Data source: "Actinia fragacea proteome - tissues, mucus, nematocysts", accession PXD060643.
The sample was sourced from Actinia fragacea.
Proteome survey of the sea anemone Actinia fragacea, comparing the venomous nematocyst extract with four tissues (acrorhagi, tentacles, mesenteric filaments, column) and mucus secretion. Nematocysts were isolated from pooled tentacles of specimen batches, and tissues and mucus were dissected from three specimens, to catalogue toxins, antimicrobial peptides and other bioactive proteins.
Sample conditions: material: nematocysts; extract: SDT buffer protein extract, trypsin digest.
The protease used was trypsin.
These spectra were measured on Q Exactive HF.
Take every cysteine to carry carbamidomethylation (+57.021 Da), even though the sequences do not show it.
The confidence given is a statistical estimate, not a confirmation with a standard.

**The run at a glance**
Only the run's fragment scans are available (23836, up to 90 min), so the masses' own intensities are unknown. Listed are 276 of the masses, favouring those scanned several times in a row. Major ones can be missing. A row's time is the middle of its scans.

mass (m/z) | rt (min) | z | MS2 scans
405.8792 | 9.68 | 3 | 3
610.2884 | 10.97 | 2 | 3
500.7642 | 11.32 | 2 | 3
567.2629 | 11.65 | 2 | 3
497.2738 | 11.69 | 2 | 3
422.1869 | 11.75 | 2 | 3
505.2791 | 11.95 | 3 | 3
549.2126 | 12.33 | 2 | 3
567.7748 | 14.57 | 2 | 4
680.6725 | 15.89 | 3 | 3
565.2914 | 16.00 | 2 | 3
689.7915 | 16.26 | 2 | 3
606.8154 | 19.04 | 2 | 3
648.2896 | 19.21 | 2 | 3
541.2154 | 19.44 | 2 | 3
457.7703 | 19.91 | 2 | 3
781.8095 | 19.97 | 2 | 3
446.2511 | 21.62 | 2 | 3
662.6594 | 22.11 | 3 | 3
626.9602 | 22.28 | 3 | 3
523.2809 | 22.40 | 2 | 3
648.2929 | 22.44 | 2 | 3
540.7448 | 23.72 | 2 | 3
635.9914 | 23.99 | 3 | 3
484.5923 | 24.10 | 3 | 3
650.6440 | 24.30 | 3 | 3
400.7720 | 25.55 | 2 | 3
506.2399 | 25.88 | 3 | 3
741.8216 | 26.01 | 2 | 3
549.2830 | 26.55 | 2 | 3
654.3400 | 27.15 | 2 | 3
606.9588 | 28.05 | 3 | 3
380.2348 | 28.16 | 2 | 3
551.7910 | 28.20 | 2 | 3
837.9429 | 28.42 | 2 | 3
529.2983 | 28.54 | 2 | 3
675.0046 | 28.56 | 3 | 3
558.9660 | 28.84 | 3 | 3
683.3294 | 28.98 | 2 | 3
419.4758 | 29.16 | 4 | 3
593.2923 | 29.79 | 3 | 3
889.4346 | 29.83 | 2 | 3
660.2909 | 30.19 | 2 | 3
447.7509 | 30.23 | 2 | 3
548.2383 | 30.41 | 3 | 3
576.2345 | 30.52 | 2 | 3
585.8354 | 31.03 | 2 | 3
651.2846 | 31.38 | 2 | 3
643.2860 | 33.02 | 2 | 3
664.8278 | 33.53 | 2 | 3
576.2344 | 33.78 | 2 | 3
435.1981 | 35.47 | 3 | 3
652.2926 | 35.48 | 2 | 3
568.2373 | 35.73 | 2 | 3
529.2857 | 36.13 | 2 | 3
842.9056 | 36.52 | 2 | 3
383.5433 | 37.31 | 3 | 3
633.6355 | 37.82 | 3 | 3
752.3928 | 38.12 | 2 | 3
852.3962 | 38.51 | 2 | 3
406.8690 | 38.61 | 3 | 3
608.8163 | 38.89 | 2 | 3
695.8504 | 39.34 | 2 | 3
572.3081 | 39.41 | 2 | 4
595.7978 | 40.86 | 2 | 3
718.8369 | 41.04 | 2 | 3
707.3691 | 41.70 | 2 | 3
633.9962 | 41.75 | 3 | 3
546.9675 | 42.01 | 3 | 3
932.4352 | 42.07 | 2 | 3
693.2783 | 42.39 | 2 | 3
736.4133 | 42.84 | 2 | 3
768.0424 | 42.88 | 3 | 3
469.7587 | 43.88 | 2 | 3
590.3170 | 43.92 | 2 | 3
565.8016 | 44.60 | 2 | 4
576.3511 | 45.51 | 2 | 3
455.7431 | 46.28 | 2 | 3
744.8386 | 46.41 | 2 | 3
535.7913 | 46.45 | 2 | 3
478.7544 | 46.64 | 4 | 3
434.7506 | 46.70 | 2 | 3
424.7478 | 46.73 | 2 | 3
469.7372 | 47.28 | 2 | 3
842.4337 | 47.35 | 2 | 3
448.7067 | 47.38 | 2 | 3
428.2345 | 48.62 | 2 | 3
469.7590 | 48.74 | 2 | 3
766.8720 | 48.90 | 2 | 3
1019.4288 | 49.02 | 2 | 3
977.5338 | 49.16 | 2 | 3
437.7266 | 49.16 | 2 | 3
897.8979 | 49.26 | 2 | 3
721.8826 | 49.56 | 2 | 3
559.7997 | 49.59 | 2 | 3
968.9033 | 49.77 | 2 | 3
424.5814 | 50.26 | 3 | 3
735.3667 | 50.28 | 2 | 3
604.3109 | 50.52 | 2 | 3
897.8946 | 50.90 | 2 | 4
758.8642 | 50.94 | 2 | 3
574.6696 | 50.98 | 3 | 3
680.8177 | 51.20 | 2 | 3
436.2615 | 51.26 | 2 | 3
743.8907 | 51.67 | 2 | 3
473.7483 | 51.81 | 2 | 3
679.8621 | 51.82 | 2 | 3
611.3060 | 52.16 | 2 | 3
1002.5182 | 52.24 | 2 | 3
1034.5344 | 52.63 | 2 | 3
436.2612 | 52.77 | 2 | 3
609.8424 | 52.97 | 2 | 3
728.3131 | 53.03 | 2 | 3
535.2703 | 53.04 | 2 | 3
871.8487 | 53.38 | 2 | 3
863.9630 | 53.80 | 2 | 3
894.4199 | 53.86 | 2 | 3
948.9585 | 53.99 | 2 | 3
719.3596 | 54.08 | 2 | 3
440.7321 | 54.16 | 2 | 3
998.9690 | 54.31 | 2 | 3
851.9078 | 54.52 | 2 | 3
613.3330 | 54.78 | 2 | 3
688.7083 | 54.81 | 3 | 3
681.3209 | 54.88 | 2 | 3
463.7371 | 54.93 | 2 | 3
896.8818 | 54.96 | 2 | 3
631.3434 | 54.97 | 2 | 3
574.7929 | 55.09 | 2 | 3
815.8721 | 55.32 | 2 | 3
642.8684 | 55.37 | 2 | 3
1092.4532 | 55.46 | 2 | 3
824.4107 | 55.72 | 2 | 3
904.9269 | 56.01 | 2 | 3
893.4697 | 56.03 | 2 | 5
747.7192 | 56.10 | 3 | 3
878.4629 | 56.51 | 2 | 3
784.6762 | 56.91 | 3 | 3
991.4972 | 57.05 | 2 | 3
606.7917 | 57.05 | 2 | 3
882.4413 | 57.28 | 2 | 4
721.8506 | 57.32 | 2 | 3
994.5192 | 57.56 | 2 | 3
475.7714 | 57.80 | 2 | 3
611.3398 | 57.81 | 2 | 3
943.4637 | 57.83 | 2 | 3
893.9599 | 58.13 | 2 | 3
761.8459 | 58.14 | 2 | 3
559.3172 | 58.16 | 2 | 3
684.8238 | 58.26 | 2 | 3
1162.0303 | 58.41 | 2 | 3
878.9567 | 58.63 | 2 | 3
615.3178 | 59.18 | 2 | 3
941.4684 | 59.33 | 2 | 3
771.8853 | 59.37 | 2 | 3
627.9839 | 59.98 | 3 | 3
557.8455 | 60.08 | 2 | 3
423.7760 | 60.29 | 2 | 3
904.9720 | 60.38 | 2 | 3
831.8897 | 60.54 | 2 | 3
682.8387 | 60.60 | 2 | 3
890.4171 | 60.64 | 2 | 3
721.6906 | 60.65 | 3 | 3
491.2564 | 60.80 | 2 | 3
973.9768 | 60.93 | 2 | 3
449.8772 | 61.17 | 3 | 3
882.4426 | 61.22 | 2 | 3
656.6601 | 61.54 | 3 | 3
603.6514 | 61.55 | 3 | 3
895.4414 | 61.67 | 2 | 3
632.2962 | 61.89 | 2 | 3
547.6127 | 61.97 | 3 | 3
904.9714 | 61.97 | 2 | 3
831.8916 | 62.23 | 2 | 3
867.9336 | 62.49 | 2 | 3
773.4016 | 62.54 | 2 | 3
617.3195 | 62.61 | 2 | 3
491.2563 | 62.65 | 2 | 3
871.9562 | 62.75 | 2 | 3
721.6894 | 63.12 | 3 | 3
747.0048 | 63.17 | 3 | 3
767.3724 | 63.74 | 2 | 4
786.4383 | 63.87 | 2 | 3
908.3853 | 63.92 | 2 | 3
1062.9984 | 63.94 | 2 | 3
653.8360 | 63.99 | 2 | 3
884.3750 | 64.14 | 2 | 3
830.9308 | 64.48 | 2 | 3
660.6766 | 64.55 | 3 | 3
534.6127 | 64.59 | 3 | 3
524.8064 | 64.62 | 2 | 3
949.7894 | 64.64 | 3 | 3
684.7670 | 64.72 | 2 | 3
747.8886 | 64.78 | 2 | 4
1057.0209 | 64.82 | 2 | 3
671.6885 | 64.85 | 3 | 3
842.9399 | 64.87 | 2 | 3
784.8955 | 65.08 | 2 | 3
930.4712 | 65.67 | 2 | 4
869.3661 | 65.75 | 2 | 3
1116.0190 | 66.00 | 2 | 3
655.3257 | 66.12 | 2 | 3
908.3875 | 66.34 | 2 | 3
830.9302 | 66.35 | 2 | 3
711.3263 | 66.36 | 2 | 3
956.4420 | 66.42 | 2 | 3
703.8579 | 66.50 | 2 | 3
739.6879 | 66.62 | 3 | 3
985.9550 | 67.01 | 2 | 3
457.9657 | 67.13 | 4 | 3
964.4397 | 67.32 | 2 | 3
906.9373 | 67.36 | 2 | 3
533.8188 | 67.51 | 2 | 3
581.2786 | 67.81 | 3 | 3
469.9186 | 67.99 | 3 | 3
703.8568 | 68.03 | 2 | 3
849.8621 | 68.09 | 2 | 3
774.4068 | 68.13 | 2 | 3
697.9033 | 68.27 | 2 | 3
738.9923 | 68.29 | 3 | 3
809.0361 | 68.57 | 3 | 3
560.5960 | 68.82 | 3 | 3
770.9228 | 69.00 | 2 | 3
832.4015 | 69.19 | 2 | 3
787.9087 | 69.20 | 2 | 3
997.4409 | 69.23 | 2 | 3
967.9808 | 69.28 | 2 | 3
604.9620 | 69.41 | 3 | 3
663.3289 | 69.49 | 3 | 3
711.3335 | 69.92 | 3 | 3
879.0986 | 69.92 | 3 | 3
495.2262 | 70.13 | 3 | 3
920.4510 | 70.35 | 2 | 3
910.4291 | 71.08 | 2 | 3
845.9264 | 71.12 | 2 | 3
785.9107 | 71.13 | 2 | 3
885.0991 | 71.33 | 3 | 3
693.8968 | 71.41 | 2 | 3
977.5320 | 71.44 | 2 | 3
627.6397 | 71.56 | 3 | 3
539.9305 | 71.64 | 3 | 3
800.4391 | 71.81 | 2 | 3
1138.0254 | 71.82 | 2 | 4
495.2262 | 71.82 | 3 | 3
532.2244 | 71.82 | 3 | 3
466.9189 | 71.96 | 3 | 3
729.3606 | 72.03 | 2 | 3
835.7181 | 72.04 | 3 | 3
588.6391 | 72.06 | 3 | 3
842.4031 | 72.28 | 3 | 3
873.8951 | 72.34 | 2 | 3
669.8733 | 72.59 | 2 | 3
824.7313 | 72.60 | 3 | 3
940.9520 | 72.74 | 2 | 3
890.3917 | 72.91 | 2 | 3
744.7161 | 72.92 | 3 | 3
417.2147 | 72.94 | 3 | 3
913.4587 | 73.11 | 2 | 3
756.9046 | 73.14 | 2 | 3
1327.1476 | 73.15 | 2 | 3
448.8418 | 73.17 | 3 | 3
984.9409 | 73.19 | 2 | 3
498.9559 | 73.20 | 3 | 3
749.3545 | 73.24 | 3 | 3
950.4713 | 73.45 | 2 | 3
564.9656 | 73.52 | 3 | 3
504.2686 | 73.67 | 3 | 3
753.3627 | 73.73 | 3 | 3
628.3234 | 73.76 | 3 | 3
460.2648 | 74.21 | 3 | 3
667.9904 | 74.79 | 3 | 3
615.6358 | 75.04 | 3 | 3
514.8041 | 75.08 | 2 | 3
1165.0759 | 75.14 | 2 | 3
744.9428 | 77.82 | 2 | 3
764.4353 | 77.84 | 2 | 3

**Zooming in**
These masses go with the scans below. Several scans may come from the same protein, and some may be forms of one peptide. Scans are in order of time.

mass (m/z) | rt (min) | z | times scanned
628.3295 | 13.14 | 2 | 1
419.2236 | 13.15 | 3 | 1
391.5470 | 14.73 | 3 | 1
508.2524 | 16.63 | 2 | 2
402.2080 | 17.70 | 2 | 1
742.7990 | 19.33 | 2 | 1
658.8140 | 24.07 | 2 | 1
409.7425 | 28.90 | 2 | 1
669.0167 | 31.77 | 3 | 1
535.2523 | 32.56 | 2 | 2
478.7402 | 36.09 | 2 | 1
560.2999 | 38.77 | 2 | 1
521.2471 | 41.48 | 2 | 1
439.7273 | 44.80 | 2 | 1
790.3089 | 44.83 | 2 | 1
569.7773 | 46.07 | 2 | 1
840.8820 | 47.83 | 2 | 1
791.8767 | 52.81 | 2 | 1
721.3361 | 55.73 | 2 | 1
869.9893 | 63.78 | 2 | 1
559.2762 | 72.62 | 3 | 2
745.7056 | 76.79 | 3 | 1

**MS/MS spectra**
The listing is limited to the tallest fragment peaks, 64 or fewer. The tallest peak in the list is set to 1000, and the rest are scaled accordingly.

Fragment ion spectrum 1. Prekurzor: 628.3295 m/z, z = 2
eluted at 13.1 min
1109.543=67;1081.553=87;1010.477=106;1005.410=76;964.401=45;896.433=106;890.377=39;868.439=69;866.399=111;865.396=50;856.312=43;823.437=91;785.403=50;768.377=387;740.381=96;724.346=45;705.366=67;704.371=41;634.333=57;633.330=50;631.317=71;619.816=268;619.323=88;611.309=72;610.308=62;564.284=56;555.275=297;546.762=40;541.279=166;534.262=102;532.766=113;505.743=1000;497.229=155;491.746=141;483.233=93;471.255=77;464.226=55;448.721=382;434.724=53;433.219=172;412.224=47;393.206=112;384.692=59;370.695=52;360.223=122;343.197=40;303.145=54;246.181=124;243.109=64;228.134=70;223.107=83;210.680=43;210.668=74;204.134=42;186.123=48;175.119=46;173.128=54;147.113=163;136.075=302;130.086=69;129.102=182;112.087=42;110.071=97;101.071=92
Candidate peptides:
- (+42.01)-AYRPTHQNVK (0.99)
Protein: Myophilin-like isoform X2 (LOC116298992, A0A6P8I4G1, Actinia tenebrosa)
Fragment ions:
101.071 imm. Q
110.071 imm. H
112.087 imm. R-NH3
129.102 y1-H2O
130.086 y1-NH3
136.075 imm. Y
147.113 y1
243.109 int. QN
246.181 y2
343.197 y3-NH3
360.223 y3
384.692 b6++
412.224 y7++
433.219 b3
448.721 b7++
464.226 int. PTHQ
471.255 y4-NH3
497.229 b8-NH3++
505.743 b8++
546.762 b9-NH3++
555.275 b9++
619.323 precursor-H2O++
619.816 precursor-NH3++
631.317 b5
740.381 a6
768.377 b6
823.437 y7
868.439 a7
896.433 b7
1010.477 b8
1081.553 a9
1109.543 b9

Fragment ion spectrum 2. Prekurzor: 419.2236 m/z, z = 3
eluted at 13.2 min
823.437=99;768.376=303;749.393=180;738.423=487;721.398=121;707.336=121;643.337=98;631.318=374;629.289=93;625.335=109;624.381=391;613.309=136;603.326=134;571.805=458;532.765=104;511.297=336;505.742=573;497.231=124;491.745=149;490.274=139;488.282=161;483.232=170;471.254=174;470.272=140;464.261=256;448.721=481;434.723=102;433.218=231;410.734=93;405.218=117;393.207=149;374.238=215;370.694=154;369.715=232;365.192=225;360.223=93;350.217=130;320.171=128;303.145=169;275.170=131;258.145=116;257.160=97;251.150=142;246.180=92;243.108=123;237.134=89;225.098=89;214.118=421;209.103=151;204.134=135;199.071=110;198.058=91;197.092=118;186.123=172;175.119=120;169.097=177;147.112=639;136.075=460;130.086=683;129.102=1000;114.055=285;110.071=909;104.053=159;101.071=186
Same neutral mass as scan 1, in a different charge state and at about the same time. Recurring here: that scan's b5, b6, b7++, b8++, y1, y2, y3 and y7.
Candidate peptides:
- (+42.01)-AYRPTHQNVK (0.99)
Protein: Myophilin-like isoform X2 (LOC116298992, A0A6P8I4G1, Actinia tenebrosa)
Fragment ions:
101.071 imm. Q
110.071 imm. H
114.055 b1
129.102 y1-H2O
130.086 y1-NH3
136.075 imm. Y
147.112 y1
243.108 int. QN
246.180 y2
320.171 int. YR
360.223 y3
433.218 b3
448.721 b7++
470.272 y4-H2O
471.254 y4-NH3
488.282 y4
490.274 y8++
497.231 b8-NH3++
505.742 b8++
571.805 y9++
603.326 a5
613.309 b5-H2O
625.335 y5
631.318 b5
768.376 b6
823.437 y7
Apparently also in the isolation window: VNLHVQK (2+), giving b2 214.118, y2 275.170, y3 374.238, b4 464.261, y4 511.297, y5 624.381, y6 738.423

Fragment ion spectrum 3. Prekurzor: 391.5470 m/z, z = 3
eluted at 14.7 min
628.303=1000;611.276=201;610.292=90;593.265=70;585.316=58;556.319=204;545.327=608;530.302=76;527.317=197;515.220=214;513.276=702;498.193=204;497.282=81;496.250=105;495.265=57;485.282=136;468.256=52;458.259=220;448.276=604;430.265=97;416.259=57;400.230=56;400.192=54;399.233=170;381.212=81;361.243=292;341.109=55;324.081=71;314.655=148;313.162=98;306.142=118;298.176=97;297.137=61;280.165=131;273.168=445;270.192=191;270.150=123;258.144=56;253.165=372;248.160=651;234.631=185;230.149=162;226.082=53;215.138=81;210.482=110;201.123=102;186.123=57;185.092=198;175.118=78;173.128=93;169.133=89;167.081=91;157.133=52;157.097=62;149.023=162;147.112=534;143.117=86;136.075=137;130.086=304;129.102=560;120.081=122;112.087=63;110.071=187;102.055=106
Candidate peptides:
- LRENDPSLTK (0.99)
Protein: Tropomodulin-1-like (LOC116299878, A0A6P8IEN3, Actinia tenebrosa)
Fragment ions:
102.055 imm. E
112.087 imm. R-NH3
129.102 y1-H2O
130.086 y1-NH3
147.112 y1
157.097 int. PS-CO
167.081 int. PS-H2O
173.128 int. SL-CO
185.092 int. PS
201.123 int. SL
215.138 int. LT
230.149 y2-H2O
248.160 y2
253.165 b2-NH3
270.192 b2
273.168 y5++
280.165 int. PSL-H2O
298.176 int. PSL
306.142 b5-NH3++
314.655 b5++
361.243 y3
399.233 b3
400.192 int. REN
430.265 y4-H2O
448.276 y4
485.282 a4
495.265 b4-H2O
496.250 b4-NH3
513.276 b4
515.220 int. REND
527.317 y5-H2O
545.327 y5
610.292 b5-H2O
611.276 b5-NH3
628.303 b5

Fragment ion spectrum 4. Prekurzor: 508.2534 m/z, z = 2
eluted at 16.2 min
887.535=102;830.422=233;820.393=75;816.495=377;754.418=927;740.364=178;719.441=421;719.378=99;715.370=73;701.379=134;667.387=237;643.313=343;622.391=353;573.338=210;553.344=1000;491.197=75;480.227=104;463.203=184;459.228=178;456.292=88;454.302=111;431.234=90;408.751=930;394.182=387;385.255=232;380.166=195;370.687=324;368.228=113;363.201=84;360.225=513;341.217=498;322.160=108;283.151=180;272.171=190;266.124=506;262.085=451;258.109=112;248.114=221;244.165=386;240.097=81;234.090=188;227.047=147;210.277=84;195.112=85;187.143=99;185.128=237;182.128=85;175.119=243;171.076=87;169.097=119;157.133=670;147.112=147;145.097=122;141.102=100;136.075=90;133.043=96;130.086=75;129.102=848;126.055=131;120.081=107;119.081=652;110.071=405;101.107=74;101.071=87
Candidate peptides:
- TCSNPAPLR (0.99)
Protein: Uncharacterized protein LOC116302132 (LOC116302132, A0A6P8IJX3, Actinia tenebrosa)
Fragment ions:
133.043 imm. C(cam)
175.119 y1
234.090 a2
262.085 b2
368.228 y3-NH3
385.255 y3
456.292 y4
553.344 y5
667.387 y6
754.418 y7

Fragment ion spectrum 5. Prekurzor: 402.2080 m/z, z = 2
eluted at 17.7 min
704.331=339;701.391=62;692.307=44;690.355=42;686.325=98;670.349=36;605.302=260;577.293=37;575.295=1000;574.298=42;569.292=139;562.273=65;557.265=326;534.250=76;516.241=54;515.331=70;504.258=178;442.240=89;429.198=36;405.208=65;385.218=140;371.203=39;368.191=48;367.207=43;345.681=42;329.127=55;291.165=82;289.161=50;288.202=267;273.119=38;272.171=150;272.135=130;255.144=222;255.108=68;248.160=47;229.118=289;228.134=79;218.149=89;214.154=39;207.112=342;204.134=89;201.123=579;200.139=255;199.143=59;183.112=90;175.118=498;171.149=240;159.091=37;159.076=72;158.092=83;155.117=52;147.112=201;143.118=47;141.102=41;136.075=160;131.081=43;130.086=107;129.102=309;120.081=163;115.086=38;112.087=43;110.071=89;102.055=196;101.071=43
Candidate peptides:
- VEATMPR (0.98)
Protein: fumarate hydratase (LOC116294387, A0A6P8HN98, Actinia tenebrosa)
Fragment ions:
102.055 imm. E
112.087 imm. R-NH3
158.092 y1-NH3
175.118 y1
201.123 a2
229.118 b2
255.144 y2-NH3
272.171 y2
504.258 y4
575.295 y5
686.325 y6-H2O
704.331 y6

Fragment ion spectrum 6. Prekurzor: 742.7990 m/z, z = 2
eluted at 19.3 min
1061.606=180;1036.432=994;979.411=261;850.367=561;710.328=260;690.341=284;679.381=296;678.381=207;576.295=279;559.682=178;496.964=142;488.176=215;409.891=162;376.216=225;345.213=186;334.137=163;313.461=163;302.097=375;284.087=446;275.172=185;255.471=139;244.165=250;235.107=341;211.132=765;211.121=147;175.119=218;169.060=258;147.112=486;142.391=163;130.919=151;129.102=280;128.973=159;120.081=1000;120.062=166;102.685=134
Candidate peptides:
- EGDFGECNE(+14.02)ASQK (0.65)
Protein: N-alpha-acetyltransferase 15, NatA auxiliary subunit-like (LOC116303571, A0A6P8IRX7, Actinia tenebrosa), if the peptide is right
Fragment ions:
120.081 imm. F
129.102 y1-H2O
147.112 y1
169.060 b2-H2O
275.172 y2
284.087 b3-H2O
302.097 b3
334.137 int. FGE
488.176 b5-H2O
576.295 y5
690.341 y6
850.367 y7
979.411 y8
1036.432 y9

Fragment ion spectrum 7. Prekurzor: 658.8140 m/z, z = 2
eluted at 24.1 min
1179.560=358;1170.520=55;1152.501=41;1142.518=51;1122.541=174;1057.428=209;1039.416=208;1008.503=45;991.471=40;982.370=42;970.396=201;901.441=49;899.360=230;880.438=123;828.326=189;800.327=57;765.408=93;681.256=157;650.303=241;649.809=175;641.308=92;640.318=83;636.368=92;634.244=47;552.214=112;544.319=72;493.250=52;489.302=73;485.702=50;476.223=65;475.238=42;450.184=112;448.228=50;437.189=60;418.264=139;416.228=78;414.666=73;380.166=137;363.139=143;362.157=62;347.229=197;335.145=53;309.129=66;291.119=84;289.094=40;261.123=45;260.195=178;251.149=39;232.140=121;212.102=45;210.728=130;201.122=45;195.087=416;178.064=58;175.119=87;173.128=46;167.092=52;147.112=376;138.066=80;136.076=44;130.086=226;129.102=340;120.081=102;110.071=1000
Candidate peptides:
- HGNQDEFAASLK (0.99)
Protein: Myophilin-like isoform X2 (LOC116298992, A0A6P8I4G1, Actinia tenebrosa)
Fragment ions:
110.071 imm. H
120.081 imm. F
129.102 y1-H2O
130.086 y1-NH3
147.112 y1
167.092 a2
173.128 int. SL-CO
195.087 b2
201.122 int. SL
260.195 y2
291.119 b3-H2O
309.129 b3
347.229 y3
414.666 b7++
418.264 y4
437.189 b4
450.184 b8++
485.702 b9++
489.302 y5
552.214 b5
636.368 y6
649.809 precursor-H2O++
650.303 precursor-NH3++
681.256 b6
765.408 y7
800.327 a7
828.326 b7
880.438 y8
899.360 b8
970.396 b9
991.471 y9-NH3
1008.503 y9
1039.416 b10-H2O
1057.428 b10
1122.541 y10
1142.518 a11
1152.501 b11-H2O
1170.520 b11
1179.560 y11

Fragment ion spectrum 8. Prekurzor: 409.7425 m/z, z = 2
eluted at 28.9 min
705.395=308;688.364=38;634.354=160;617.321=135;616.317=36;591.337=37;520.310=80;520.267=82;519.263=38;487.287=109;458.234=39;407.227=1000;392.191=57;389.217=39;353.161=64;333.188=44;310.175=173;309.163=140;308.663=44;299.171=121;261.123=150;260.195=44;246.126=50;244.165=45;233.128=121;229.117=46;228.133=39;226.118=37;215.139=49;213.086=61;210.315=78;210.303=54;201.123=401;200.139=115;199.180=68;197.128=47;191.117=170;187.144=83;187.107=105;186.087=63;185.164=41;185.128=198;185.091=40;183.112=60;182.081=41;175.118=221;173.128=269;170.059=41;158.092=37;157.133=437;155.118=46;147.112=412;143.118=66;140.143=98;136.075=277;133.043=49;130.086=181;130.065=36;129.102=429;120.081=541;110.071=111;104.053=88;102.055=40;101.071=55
Candidate peptides:
- LANIPYK (0.99)
Protein: Failed axon connections homolog (LOC116308485, A0A6P8J421, Actinia tenebrosa)
Fragment ions:
129.102 y1-H2O
130.086 y1-NH3
136.075 imm. Y
147.112 y1
157.133 a2
158.092 int. AN-CO
185.128 b2
186.087 int. AN
200.139 int. NI-CO
228.133 int. NI
233.128 int. PY-CO
261.123 int. PY
299.171 b3
310.175 y2
389.217 y3-H2O
407.227 y3
520.310 y4
634.354 y5
688.364 y6-NH3
705.395 y6

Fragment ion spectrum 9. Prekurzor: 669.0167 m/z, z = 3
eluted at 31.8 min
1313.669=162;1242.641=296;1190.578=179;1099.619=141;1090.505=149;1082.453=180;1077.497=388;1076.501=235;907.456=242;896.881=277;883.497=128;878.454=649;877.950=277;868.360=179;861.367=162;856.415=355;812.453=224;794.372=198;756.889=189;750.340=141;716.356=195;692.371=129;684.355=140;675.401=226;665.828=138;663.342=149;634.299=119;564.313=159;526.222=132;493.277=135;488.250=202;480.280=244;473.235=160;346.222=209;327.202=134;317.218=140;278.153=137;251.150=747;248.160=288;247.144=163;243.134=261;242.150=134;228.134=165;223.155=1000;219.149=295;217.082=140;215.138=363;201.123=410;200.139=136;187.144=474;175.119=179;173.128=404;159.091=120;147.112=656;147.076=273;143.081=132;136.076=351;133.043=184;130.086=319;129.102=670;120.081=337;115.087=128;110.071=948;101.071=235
Candidate peptides: unassigned

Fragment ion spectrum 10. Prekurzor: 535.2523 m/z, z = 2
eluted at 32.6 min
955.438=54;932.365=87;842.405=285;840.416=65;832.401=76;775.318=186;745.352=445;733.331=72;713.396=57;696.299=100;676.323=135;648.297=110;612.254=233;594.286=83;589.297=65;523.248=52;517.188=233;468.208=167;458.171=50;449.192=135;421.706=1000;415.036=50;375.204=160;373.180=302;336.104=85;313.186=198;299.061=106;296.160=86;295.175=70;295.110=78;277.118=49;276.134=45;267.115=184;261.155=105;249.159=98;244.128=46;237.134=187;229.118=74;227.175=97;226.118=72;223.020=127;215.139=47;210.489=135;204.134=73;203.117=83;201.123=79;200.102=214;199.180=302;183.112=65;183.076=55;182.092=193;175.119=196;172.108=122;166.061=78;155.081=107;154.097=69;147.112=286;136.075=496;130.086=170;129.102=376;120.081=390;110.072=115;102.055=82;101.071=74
Candidate peptides:
- QAFEAFDNK (0.98)
Protein: Uncharacterized protein LOC116296948 (LOC116296948, A0A6P8HX09, Actinia tenebrosa)
Fragment ions:
101.071 a1
102.055 imm. E
120.081 imm. F
129.102 y1-H2O
130.086 y1-NH3
147.112 y1
172.108 a2
182.092 b2-H2O
183.076 b2-NH3
200.102 b2
244.128 y2-NH3
261.155 y2
523.248 y4
594.286 y5

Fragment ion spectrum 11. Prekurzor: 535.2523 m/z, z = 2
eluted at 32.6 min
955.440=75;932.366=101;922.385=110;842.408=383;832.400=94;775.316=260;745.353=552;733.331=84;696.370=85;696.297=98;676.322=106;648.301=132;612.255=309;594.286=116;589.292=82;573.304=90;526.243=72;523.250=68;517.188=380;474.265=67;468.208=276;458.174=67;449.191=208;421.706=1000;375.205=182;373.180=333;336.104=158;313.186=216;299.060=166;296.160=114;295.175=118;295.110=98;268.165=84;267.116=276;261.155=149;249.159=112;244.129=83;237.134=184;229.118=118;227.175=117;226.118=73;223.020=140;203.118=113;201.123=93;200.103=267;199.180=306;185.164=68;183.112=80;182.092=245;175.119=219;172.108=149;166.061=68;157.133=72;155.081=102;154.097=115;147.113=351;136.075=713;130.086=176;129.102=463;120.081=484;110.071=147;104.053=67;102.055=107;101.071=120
The same precursor as scan 10 and at about the same time. Recurring here: scan 10's b2, y1, y2, y4 and y5.
Candidate peptides:
- QAFEAFDNK (0.99)
Protein: Uncharacterized protein LOC116296948 (LOC116296948, A0A6P8HX09, Actinia tenebrosa)
Fragment ions:
101.071 a1
102.055 imm. E
120.081 imm. F
129.102 y1-H2O
130.086 y1-NH3
147.113 y1
172.108 a2
182.092 b2-H2O
200.103 b2
244.129 y2-NH3
261.155 y2
523.250 y4
526.243 precursor-H2O++
594.286 y5

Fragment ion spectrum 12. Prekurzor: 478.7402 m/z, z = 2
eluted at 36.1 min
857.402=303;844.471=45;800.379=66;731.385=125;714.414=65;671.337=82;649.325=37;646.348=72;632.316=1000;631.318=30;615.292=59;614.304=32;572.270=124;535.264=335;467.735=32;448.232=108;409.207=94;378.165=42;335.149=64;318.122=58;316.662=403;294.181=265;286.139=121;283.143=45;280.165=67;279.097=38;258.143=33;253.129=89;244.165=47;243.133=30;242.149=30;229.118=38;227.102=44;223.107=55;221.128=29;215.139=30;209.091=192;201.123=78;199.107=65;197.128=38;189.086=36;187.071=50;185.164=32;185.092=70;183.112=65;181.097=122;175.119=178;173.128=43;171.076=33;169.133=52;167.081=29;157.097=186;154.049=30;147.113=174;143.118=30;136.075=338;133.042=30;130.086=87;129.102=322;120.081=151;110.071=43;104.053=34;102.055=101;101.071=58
Candidate peptides:
- VGEVYDFK (0.99)
Protein: Uncharacterized protein LOC116302132 (LOC116302132, A0A6P8IJX3, Actinia tenebrosa)
Fragment ions:
102.055 imm. E
120.081 imm. F
129.102 a2
130.086 y1-NH3
136.075 imm. Y
147.113 y1
157.097 b2
258.143 a3
286.139 b3
294.181 y2
378.165 int. VYD
409.207 y3
572.270 y4
671.337 y5
800.379 y6
857.402 y7

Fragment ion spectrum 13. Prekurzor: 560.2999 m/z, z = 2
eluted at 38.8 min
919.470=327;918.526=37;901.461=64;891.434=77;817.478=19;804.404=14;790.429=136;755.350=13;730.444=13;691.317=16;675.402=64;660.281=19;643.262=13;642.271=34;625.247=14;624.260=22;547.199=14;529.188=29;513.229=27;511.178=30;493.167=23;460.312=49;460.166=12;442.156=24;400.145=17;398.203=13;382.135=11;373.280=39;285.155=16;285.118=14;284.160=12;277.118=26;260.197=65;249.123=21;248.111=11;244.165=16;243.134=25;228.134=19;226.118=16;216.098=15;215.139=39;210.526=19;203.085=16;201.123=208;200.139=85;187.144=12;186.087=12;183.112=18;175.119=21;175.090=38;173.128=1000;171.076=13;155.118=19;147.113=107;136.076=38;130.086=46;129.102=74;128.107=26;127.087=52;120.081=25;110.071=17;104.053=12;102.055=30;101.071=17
Candidate peptides:
- SLEDNTSLLK (0.99)
Protein: Tropomodulin-1-like (LOC116299878, A0A6P8IEN3, Actinia tenebrosa)
Fragment ions:
102.055 imm. E
129.102 y1-H2O
130.086 y1-NH3
147.113 y1
173.128 a2
183.112 b2-H2O
201.123 b2
215.139 int. LE-CO
216.098 int. NT
243.134 int. LE
260.197 y2
373.280 y3
460.166 int. EDNT
460.312 y4
642.271 b6-H2O
643.262 b6-NH3
660.281 b6
675.402 y6
790.429 y7
901.461 y8-H2O
919.470 y8

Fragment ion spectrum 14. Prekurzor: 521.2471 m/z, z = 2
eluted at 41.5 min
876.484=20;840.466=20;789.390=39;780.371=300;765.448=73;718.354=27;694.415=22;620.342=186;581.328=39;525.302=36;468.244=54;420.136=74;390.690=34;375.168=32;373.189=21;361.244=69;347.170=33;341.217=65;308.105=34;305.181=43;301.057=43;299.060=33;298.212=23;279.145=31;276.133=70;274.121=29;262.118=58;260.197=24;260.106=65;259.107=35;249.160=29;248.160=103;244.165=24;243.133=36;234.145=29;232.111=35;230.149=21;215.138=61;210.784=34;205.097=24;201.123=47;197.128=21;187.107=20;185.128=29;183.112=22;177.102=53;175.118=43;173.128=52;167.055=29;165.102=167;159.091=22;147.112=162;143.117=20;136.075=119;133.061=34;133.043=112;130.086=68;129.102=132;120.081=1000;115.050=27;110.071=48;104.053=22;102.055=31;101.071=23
Candidate peptides:
- GGFCVCLTK (0.99)
Protein: Profilin (LOC116300304, A0A6P8IC35, Actinia tenebrosa)
Fragment ions:
115.050 b2
120.081 imm. F
129.102 y1-H2O
130.086 y1-NH3
133.043 imm. C(cam)
147.112 y1
177.102 int. GF-CO
197.128 int. LT-H2O
205.097 int. GF
215.138 int. LT
230.149 y2-H2O
232.111 int. CV-CO
248.160 y2
260.106 int. CV
262.118 b3
274.121 int. CL
308.105 int. FC
361.244 y3
373.189 int. VCL
375.168 int. CLT
390.690 y6++
420.136 int. CVC
620.342 y5
780.371 y6

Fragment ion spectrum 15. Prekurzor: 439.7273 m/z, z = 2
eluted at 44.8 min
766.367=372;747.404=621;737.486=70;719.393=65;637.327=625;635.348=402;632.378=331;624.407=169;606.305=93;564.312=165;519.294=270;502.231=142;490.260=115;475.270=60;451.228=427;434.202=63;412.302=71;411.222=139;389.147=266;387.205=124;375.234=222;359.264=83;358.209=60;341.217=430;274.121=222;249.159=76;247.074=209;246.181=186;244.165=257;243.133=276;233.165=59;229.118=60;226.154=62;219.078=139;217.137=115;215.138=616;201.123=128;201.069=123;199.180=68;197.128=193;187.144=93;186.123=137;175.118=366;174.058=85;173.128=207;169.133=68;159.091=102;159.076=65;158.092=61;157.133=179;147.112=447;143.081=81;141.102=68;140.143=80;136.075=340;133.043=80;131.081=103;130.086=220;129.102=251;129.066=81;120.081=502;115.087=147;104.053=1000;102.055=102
Candidate peptides:
- MDLCLVK (0.99)
Protein: RING-type E3 ubiquitin transferase (LOC116286329, A0A6P8GWN3, Actinia tenebrosa)
Fragment ions:
104.053 imm. M
129.102 y1-H2O
130.086 y1-NH3
133.043 imm. C(cam)
147.112 y1
219.078 a2
246.181 y2
247.074 b2
359.264 y3
387.205 int. LCL
389.147 int. DLC
502.231 int. DLCL
519.294 y4
632.378 y5
747.404 y6
Apparently also in the isolation window: IEFDLSR (2+), giving y1 175.118, b2 243.133, y3 375.234, y4 490.260, y5 637.327, y6 766.367

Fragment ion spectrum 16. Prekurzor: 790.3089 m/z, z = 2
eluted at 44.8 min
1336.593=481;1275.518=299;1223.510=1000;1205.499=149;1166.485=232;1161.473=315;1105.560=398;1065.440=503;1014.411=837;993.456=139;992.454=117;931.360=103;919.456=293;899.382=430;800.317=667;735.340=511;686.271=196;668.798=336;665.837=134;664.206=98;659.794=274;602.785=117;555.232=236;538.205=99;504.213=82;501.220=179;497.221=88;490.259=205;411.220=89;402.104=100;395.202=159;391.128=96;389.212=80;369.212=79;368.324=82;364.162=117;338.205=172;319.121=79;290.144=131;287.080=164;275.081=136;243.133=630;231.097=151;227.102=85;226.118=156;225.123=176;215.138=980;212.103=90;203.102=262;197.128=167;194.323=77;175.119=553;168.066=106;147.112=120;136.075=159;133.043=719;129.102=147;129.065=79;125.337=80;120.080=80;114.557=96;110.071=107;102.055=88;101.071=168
Candidate peptides:
- GSCNFDVNMCGYR (0.99)
Protein: Uncharacterized protein LOC116290605 isoform X1 (LOC116290605, A0A6P8HLL6, Actinia tenebrosa)
Fragment ions:
120.080 imm. F
133.043 imm. C(cam)
136.075 imm. Y
175.119 y1
287.080 b3-H2O
395.202 y3
402.104 b4-NH3
538.205 y4-NH3
555.232 y4
664.206 b6-NH3
686.271 y5
800.317 y6
899.382 y7
1014.411 y8
1161.473 y9
1275.518 y10

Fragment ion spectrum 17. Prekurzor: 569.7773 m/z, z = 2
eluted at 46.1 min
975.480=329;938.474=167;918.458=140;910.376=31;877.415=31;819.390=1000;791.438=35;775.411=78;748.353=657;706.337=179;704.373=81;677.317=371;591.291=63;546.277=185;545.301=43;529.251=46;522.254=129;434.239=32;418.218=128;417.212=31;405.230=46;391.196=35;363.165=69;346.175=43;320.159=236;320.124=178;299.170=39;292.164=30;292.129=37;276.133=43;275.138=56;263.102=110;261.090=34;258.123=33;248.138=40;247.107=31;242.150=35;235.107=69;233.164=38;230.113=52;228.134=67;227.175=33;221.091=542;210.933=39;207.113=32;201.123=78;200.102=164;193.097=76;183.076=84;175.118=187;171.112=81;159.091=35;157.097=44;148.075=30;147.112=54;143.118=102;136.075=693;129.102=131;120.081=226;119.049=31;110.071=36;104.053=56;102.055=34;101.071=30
Candidate peptides:
- YGVAAMQGWR (0.99)
Protein: Protein phosphatase 1B-like (LOC116297018, A0A6P8HZY8, Actinia tenebrosa)
Fragment ions:
101.071 imm. Q
104.053 imm. M
129.102 int. GV-CO
136.075 imm. Y
143.118 int. VA-CO
157.097 int. GV
159.091 imm. W
171.112 int. VA
175.118 y1
193.097 a2
221.091 b2
228.134 int. GVA
242.150 int. VAA
292.164 a3
299.170 int. GVAA
320.159 b3
391.196 b4
418.218 y3
529.251 y4-NH3
546.277 y4
677.317 y5
748.353 y6
819.390 y7
918.458 y8
975.480 y9
Apparently also in the isolation window: AQYAIADMVR (2+), giving b2 200.102, b3 363.165, y5 591.291, y6 704.373, y7 775.411, y8 938.474

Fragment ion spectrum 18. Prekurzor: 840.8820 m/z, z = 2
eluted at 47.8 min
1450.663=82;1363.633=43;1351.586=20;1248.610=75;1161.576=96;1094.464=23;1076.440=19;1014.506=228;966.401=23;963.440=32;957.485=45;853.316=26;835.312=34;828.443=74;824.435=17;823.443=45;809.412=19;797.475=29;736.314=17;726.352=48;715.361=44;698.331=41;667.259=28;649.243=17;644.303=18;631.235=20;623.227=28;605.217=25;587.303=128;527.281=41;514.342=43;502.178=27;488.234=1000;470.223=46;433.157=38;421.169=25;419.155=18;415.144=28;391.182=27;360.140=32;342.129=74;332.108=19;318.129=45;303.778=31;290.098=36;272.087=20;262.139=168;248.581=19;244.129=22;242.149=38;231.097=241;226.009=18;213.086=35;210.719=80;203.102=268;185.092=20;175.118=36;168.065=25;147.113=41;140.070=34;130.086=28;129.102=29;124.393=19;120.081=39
Candidate peptides:
- TESDSFGEIQVPEDK (0.99)
Protein: fumarate hydratase (LOC116294387, A0A6P8HN98, Actinia tenebrosa)
Fragment ions:
120.081 imm. F
129.102 y1-H2O
130.086 y1-NH3
147.113 y1
203.102 a2
213.086 b2-H2O
231.097 b2
242.149 int. IQ
244.129 y2-H2O
262.139 y2
272.087 int. SDS-H2O
290.098 int. SDS
318.129 b3
332.108 int. ESD
342.129 int. PED
391.182 y3
415.144 b4-H2O
421.169 int. SFGE
433.157 b4
470.223 y4-H2O
488.234 y4
502.178 b5-H2O
587.303 y5
649.243 b6-H2O
667.259 b6
698.331 y6-NH3
715.361 y6
828.443 y7
835.312 b8-H2O
853.316 b8
957.485 y8
966.401 b9
1014.506 y9
1076.440 b10-H2O
1094.464 b10
1161.576 y10
1248.610 y11
1363.633 y12
1450.663 y13

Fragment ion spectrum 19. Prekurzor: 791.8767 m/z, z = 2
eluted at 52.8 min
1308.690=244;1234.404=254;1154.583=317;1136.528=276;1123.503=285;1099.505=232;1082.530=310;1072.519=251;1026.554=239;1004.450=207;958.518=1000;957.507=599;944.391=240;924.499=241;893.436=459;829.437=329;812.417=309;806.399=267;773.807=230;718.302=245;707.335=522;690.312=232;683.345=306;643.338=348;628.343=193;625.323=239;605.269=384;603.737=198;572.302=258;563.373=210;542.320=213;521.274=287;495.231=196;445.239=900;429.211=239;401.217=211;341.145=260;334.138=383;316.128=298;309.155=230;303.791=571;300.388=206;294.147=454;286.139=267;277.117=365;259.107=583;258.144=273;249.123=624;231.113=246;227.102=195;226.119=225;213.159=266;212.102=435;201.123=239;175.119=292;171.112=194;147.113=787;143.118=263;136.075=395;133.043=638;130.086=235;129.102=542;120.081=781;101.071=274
Candidate peptides:
- EFGLDQSVADNIM(+15.99)K (0.99)
Protein: fumarate hydratase (LOC116294387, A0A6P8HN98, Actinia tenebrosa)
Fragment ions:
101.071 imm. Q
120.081 imm. F
129.102 y1-H2O
130.086 y1-NH3
147.113 y1
249.123 a2
258.144 int. SVA
259.107 b2-H2O
277.117 b2
286.139 int. GLD
294.147 y2
316.128 b3-H2O
334.138 b3
429.211 b4-H2O
521.274 y4
572.302 y5-CH4SO
643.338 y6-CH4SO
690.312 b6
707.335 y6
806.399 y7
829.437 y8-CH4SO
893.436 y8
1072.519 y10-CH4SO
1136.528 y10

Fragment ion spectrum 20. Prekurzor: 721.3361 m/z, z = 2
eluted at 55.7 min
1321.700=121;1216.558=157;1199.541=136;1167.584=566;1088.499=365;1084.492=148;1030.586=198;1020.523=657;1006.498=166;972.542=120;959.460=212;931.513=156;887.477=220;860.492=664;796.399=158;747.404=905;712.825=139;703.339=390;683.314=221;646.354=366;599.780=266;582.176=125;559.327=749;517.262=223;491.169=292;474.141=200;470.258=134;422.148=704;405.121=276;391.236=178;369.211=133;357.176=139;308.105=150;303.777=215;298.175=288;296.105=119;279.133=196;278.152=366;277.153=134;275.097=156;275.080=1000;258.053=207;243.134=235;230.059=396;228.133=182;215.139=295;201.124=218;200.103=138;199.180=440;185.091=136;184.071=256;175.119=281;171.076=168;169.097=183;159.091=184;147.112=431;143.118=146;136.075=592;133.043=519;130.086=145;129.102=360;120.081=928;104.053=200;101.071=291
Candidate peptides:
- CNFCITSPALMK (0.99)
Protein: Uncharacterized protein LOC116302132 (LOC116302132, A0A6P8IJX3, Actinia tenebrosa)
Fragment ions:
104.053 imm. M
120.081 imm. F
129.102 y1-H2O
130.086 y1-NH3
133.043 a1
147.112 y1
169.097 int. PA
185.091 int. SP
215.139 int. IT
258.053 b2-NH3
275.080 b2
278.152 y2
308.105 int. FC
357.176 int. TSPA
369.211 int. SPAL
391.236 y3
405.121 b3-NH3
422.148 b3
559.327 y5
582.176 b4
646.354 y6
712.825 precursor-NH3++
747.404 y7
860.492 y8
1020.523 y9
1167.584 y10

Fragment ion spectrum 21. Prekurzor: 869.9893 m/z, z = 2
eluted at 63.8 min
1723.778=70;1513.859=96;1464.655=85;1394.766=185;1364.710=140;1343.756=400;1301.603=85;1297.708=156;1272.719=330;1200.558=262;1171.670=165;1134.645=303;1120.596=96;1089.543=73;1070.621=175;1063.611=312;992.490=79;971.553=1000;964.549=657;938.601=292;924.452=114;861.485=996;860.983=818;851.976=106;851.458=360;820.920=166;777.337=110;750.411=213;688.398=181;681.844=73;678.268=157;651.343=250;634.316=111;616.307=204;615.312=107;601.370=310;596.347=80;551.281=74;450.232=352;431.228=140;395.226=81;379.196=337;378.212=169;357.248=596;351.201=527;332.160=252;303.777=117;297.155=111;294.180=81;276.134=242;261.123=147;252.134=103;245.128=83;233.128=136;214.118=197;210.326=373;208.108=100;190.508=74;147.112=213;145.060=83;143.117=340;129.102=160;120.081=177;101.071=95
Candidate peptides:
- QPAVATTVPSVSPFPLK (0.99)
Protein: Failed axon connections homolog (LOC116308485, A0A6P8J421, Actinia tenebrosa)
Fragment ions:
101.071 a1
120.081 imm. F
129.102 y1-H2O
147.112 y1
208.108 b2-H2O
245.128 int. PF
297.155 b3
332.160 int. SPF
357.248 y3
378.212 b4-H2O
379.196 b4-NH3
431.228 int. VSPF
450.232 b5-NH3
551.281 b6-NH3
601.370 y5
615.312 int. PSVSPF
651.343 b7-H2O
688.398 y6
750.411 b8-H2O
860.983 precursor-H2O++
861.485 precursor-H2O++ M+1
971.553 y9
1070.621 y10
1120.596 b12-H2O
1171.670 y11
1272.719 y12
1343.756 y13
1364.710 b14-H2O
1513.859 y15
Apparently also in the isolation window: GSSDPYAVITVGAQTFK (2+), giving b2 145.060, y2 294.180, y3 395.226, b7 678.268, b8 777.337, y8 851.458, y9 964.549, y10 1063.611, y11 1134.645, y12 1297.708, y13 1394.766

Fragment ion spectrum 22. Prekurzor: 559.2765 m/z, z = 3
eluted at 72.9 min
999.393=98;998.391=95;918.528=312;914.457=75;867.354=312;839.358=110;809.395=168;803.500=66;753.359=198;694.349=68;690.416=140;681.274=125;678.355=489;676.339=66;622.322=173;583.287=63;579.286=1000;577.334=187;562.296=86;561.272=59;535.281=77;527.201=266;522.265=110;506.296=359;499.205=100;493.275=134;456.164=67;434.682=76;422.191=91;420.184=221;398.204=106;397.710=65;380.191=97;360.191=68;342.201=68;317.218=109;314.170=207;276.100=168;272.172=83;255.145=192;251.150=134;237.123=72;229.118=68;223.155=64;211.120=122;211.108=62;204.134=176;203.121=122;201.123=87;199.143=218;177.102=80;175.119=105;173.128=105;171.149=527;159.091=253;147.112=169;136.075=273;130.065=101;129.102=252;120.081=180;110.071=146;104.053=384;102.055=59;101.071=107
Candidate peptides:
- HLELSNTQMSSMIGK (0.99)
Protein: Tropomodulin-1-like (LOC116299878, A0A6P8IEN3, Actinia tenebrosa)
Fragment ions:
101.071 imm. Q
102.055 imm. E
104.053 imm. M
110.071 imm. H
129.102 y1-H2O
147.112 y1
204.134 y2
223.155 a2
251.150 b2
317.218 y3
380.191 b3
398.204 b7++
493.275 b4
562.296 b5-H2O
622.322 y6
676.339 b6-H2O
694.349 b6
753.359 y7

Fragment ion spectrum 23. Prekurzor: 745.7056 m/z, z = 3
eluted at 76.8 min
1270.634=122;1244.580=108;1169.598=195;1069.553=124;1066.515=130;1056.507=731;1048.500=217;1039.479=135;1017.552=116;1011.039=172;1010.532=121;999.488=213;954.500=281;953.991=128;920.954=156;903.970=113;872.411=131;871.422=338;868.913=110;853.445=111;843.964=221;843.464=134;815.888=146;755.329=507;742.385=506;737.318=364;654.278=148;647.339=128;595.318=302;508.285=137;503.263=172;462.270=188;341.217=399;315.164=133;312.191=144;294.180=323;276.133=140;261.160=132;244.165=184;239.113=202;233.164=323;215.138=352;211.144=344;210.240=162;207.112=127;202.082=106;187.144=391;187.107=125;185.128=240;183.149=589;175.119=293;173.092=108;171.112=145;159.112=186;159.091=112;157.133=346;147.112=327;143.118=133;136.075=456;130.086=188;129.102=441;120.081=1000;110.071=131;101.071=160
Candidate peptides:
- THTQDATPLTLGQEFSAYVR (0.99)
Protein: fumarate hydratase (LOC116294387, A0A6P8HN98, Actinia tenebrosa)
Fragment ions:
101.071 imm. Q
110.071 imm. H
120.081 imm. F
136.075 imm. Y
143.118 int. LG-CO
171.112 int. LG
173.092 int. AT
175.119 y1
183.149 int. PL-CO
187.144 int. LT-CO
211.144 int. PL
215.138 int. LT
239.113 b2
294.180 int. TPL-H2O
312.191 int. TPL
508.285 y4
595.318 y5
654.278 b6
737.318 b7-H2O
742.385 y6
755.329 b7
871.422 y7
999.488 y8
1039.479 y9-NH3
1048.500 b10-H2O
1056.507 y9
1066.515 b10
1169.598 y10
1270.634 y11

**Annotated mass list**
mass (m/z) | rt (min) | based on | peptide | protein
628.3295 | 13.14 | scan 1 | (+42.01)-AYRPTHQNVK | Myophilin-like isoform X2 (A0A6P8I4G1)
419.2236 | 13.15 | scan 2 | (+42.01)-AYRPTHQNVK | Myophilin-like isoform X2 (A0A6P8I4G1)
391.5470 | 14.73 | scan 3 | LRENDPSLTK | Tropomodulin-1-like (A0A6P8IEN3)
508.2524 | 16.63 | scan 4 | TCSNPAPLR | Uncharacterized protein LOC116302132 (A0A6P8IJX3)
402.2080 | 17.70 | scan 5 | VEATMPR | fumarate hydratase (A0A6P8HN98)
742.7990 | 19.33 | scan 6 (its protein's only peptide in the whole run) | EGDFGECNE(+14.02)ASQK (uncertain) | N-alpha-acetyltransferase 15, NatA auxiliary subunit-like (A0A6P8IRX7), if the peptide is right (rests on one peptide)
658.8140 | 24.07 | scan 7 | HGNQDEFAASLK | Myophilin-like isoform X2 (A0A6P8I4G1)
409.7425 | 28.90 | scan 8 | LANIPYK | Failed axon connections homolog (A0A6P8J421)
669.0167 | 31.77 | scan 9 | unassigned | -
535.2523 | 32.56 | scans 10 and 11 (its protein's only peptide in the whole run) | QAFEAFDNK | Uncharacterized protein LOC116296948 (A0A6P8HX09) (rests on one peptide)
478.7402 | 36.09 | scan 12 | VGEVYDFK | Uncharacterized protein LOC116302132 (A0A6P8IJX3)
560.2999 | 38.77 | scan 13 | SLEDNTSLLK | Tropomodulin-1-like (A0A6P8IEN3)
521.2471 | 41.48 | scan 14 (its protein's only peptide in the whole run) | GGFCVCLTK | Profilin (A0A6P8IC35) (rests on one peptide)
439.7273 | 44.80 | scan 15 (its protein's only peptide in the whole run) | MDLCLVK | RING-type E3 ubiquitin transferase (A0A6P8GWN3) (rests on one peptide)
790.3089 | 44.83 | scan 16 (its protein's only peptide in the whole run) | GSCNFDVNMCGYR | Uncharacterized protein LOC116290605 isoform X1 (A0A6P8HLL6) (rests on one peptide)
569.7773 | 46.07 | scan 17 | YGVAAMQGWR | Protein phosphatase 1B-like (A0A6P8HZY8)
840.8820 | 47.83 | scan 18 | TESDSFGEIQVPEDK | fumarate hydratase (A0A6P8HN98)
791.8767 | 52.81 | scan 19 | EFGLDQSVADNIM(+15.99)K | fumarate hydratase (A0A6P8HN98)
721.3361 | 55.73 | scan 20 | CNFCITSPALMK | Uncharacterized protein LOC116302132 (A0A6P8IJX3)
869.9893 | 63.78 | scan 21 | QPAVATTVPSVSPFPLK | Failed axon connections homolog (A0A6P8J421)
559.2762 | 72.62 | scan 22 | HLELSNTQMSSMIGK | Tropomodulin-1-like (A0A6P8IEN3)
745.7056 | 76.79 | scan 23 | THTQDATPLTLGQEFSAYVR | fumarate hydratase (A0A6P8HN98)

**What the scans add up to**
- Scans 1, 2 and 7: 2 peptides of Myophilin-like isoform X2 (LOC116298992, A0A6P8I4G1, Actinia tenebrosa). These scans cover residues 2-11 and 42-53 of its 136 residues.
- Scans 3, 13 and 22: 3 peptides of Tropomodulin-1-like (LOC116299878, A0A6P8IEN3, Actinia tenebrosa). These scans cover residues 197-206, 235-249 and 312-321 of its 389 residues.
- Scans 4, 12 and 20: 3 peptides of Uncharacterized protein LOC116302132 (LOC116302132, A0A6P8IJX3, Actinia tenebrosa). These scans cover residues 598-605, 773-781 and 1952-1963 of its 2052 residues.
- Scans 5, 18, 19 and 23: 4 peptides of fumarate hydratase (LOC116294387, A0A6P8HN98, Actinia tenebrosa). These scans cover residues 40-54, 97-110, 222-241 and 250-256 of its 498 residues.
- Scans 8 and 21: 2 peptides of Failed axon connections homolog (LOC116308485, A0A6P8J421, Actinia tenebrosa). These scans cover residues 34-50 and 57-63 of its 274 residues.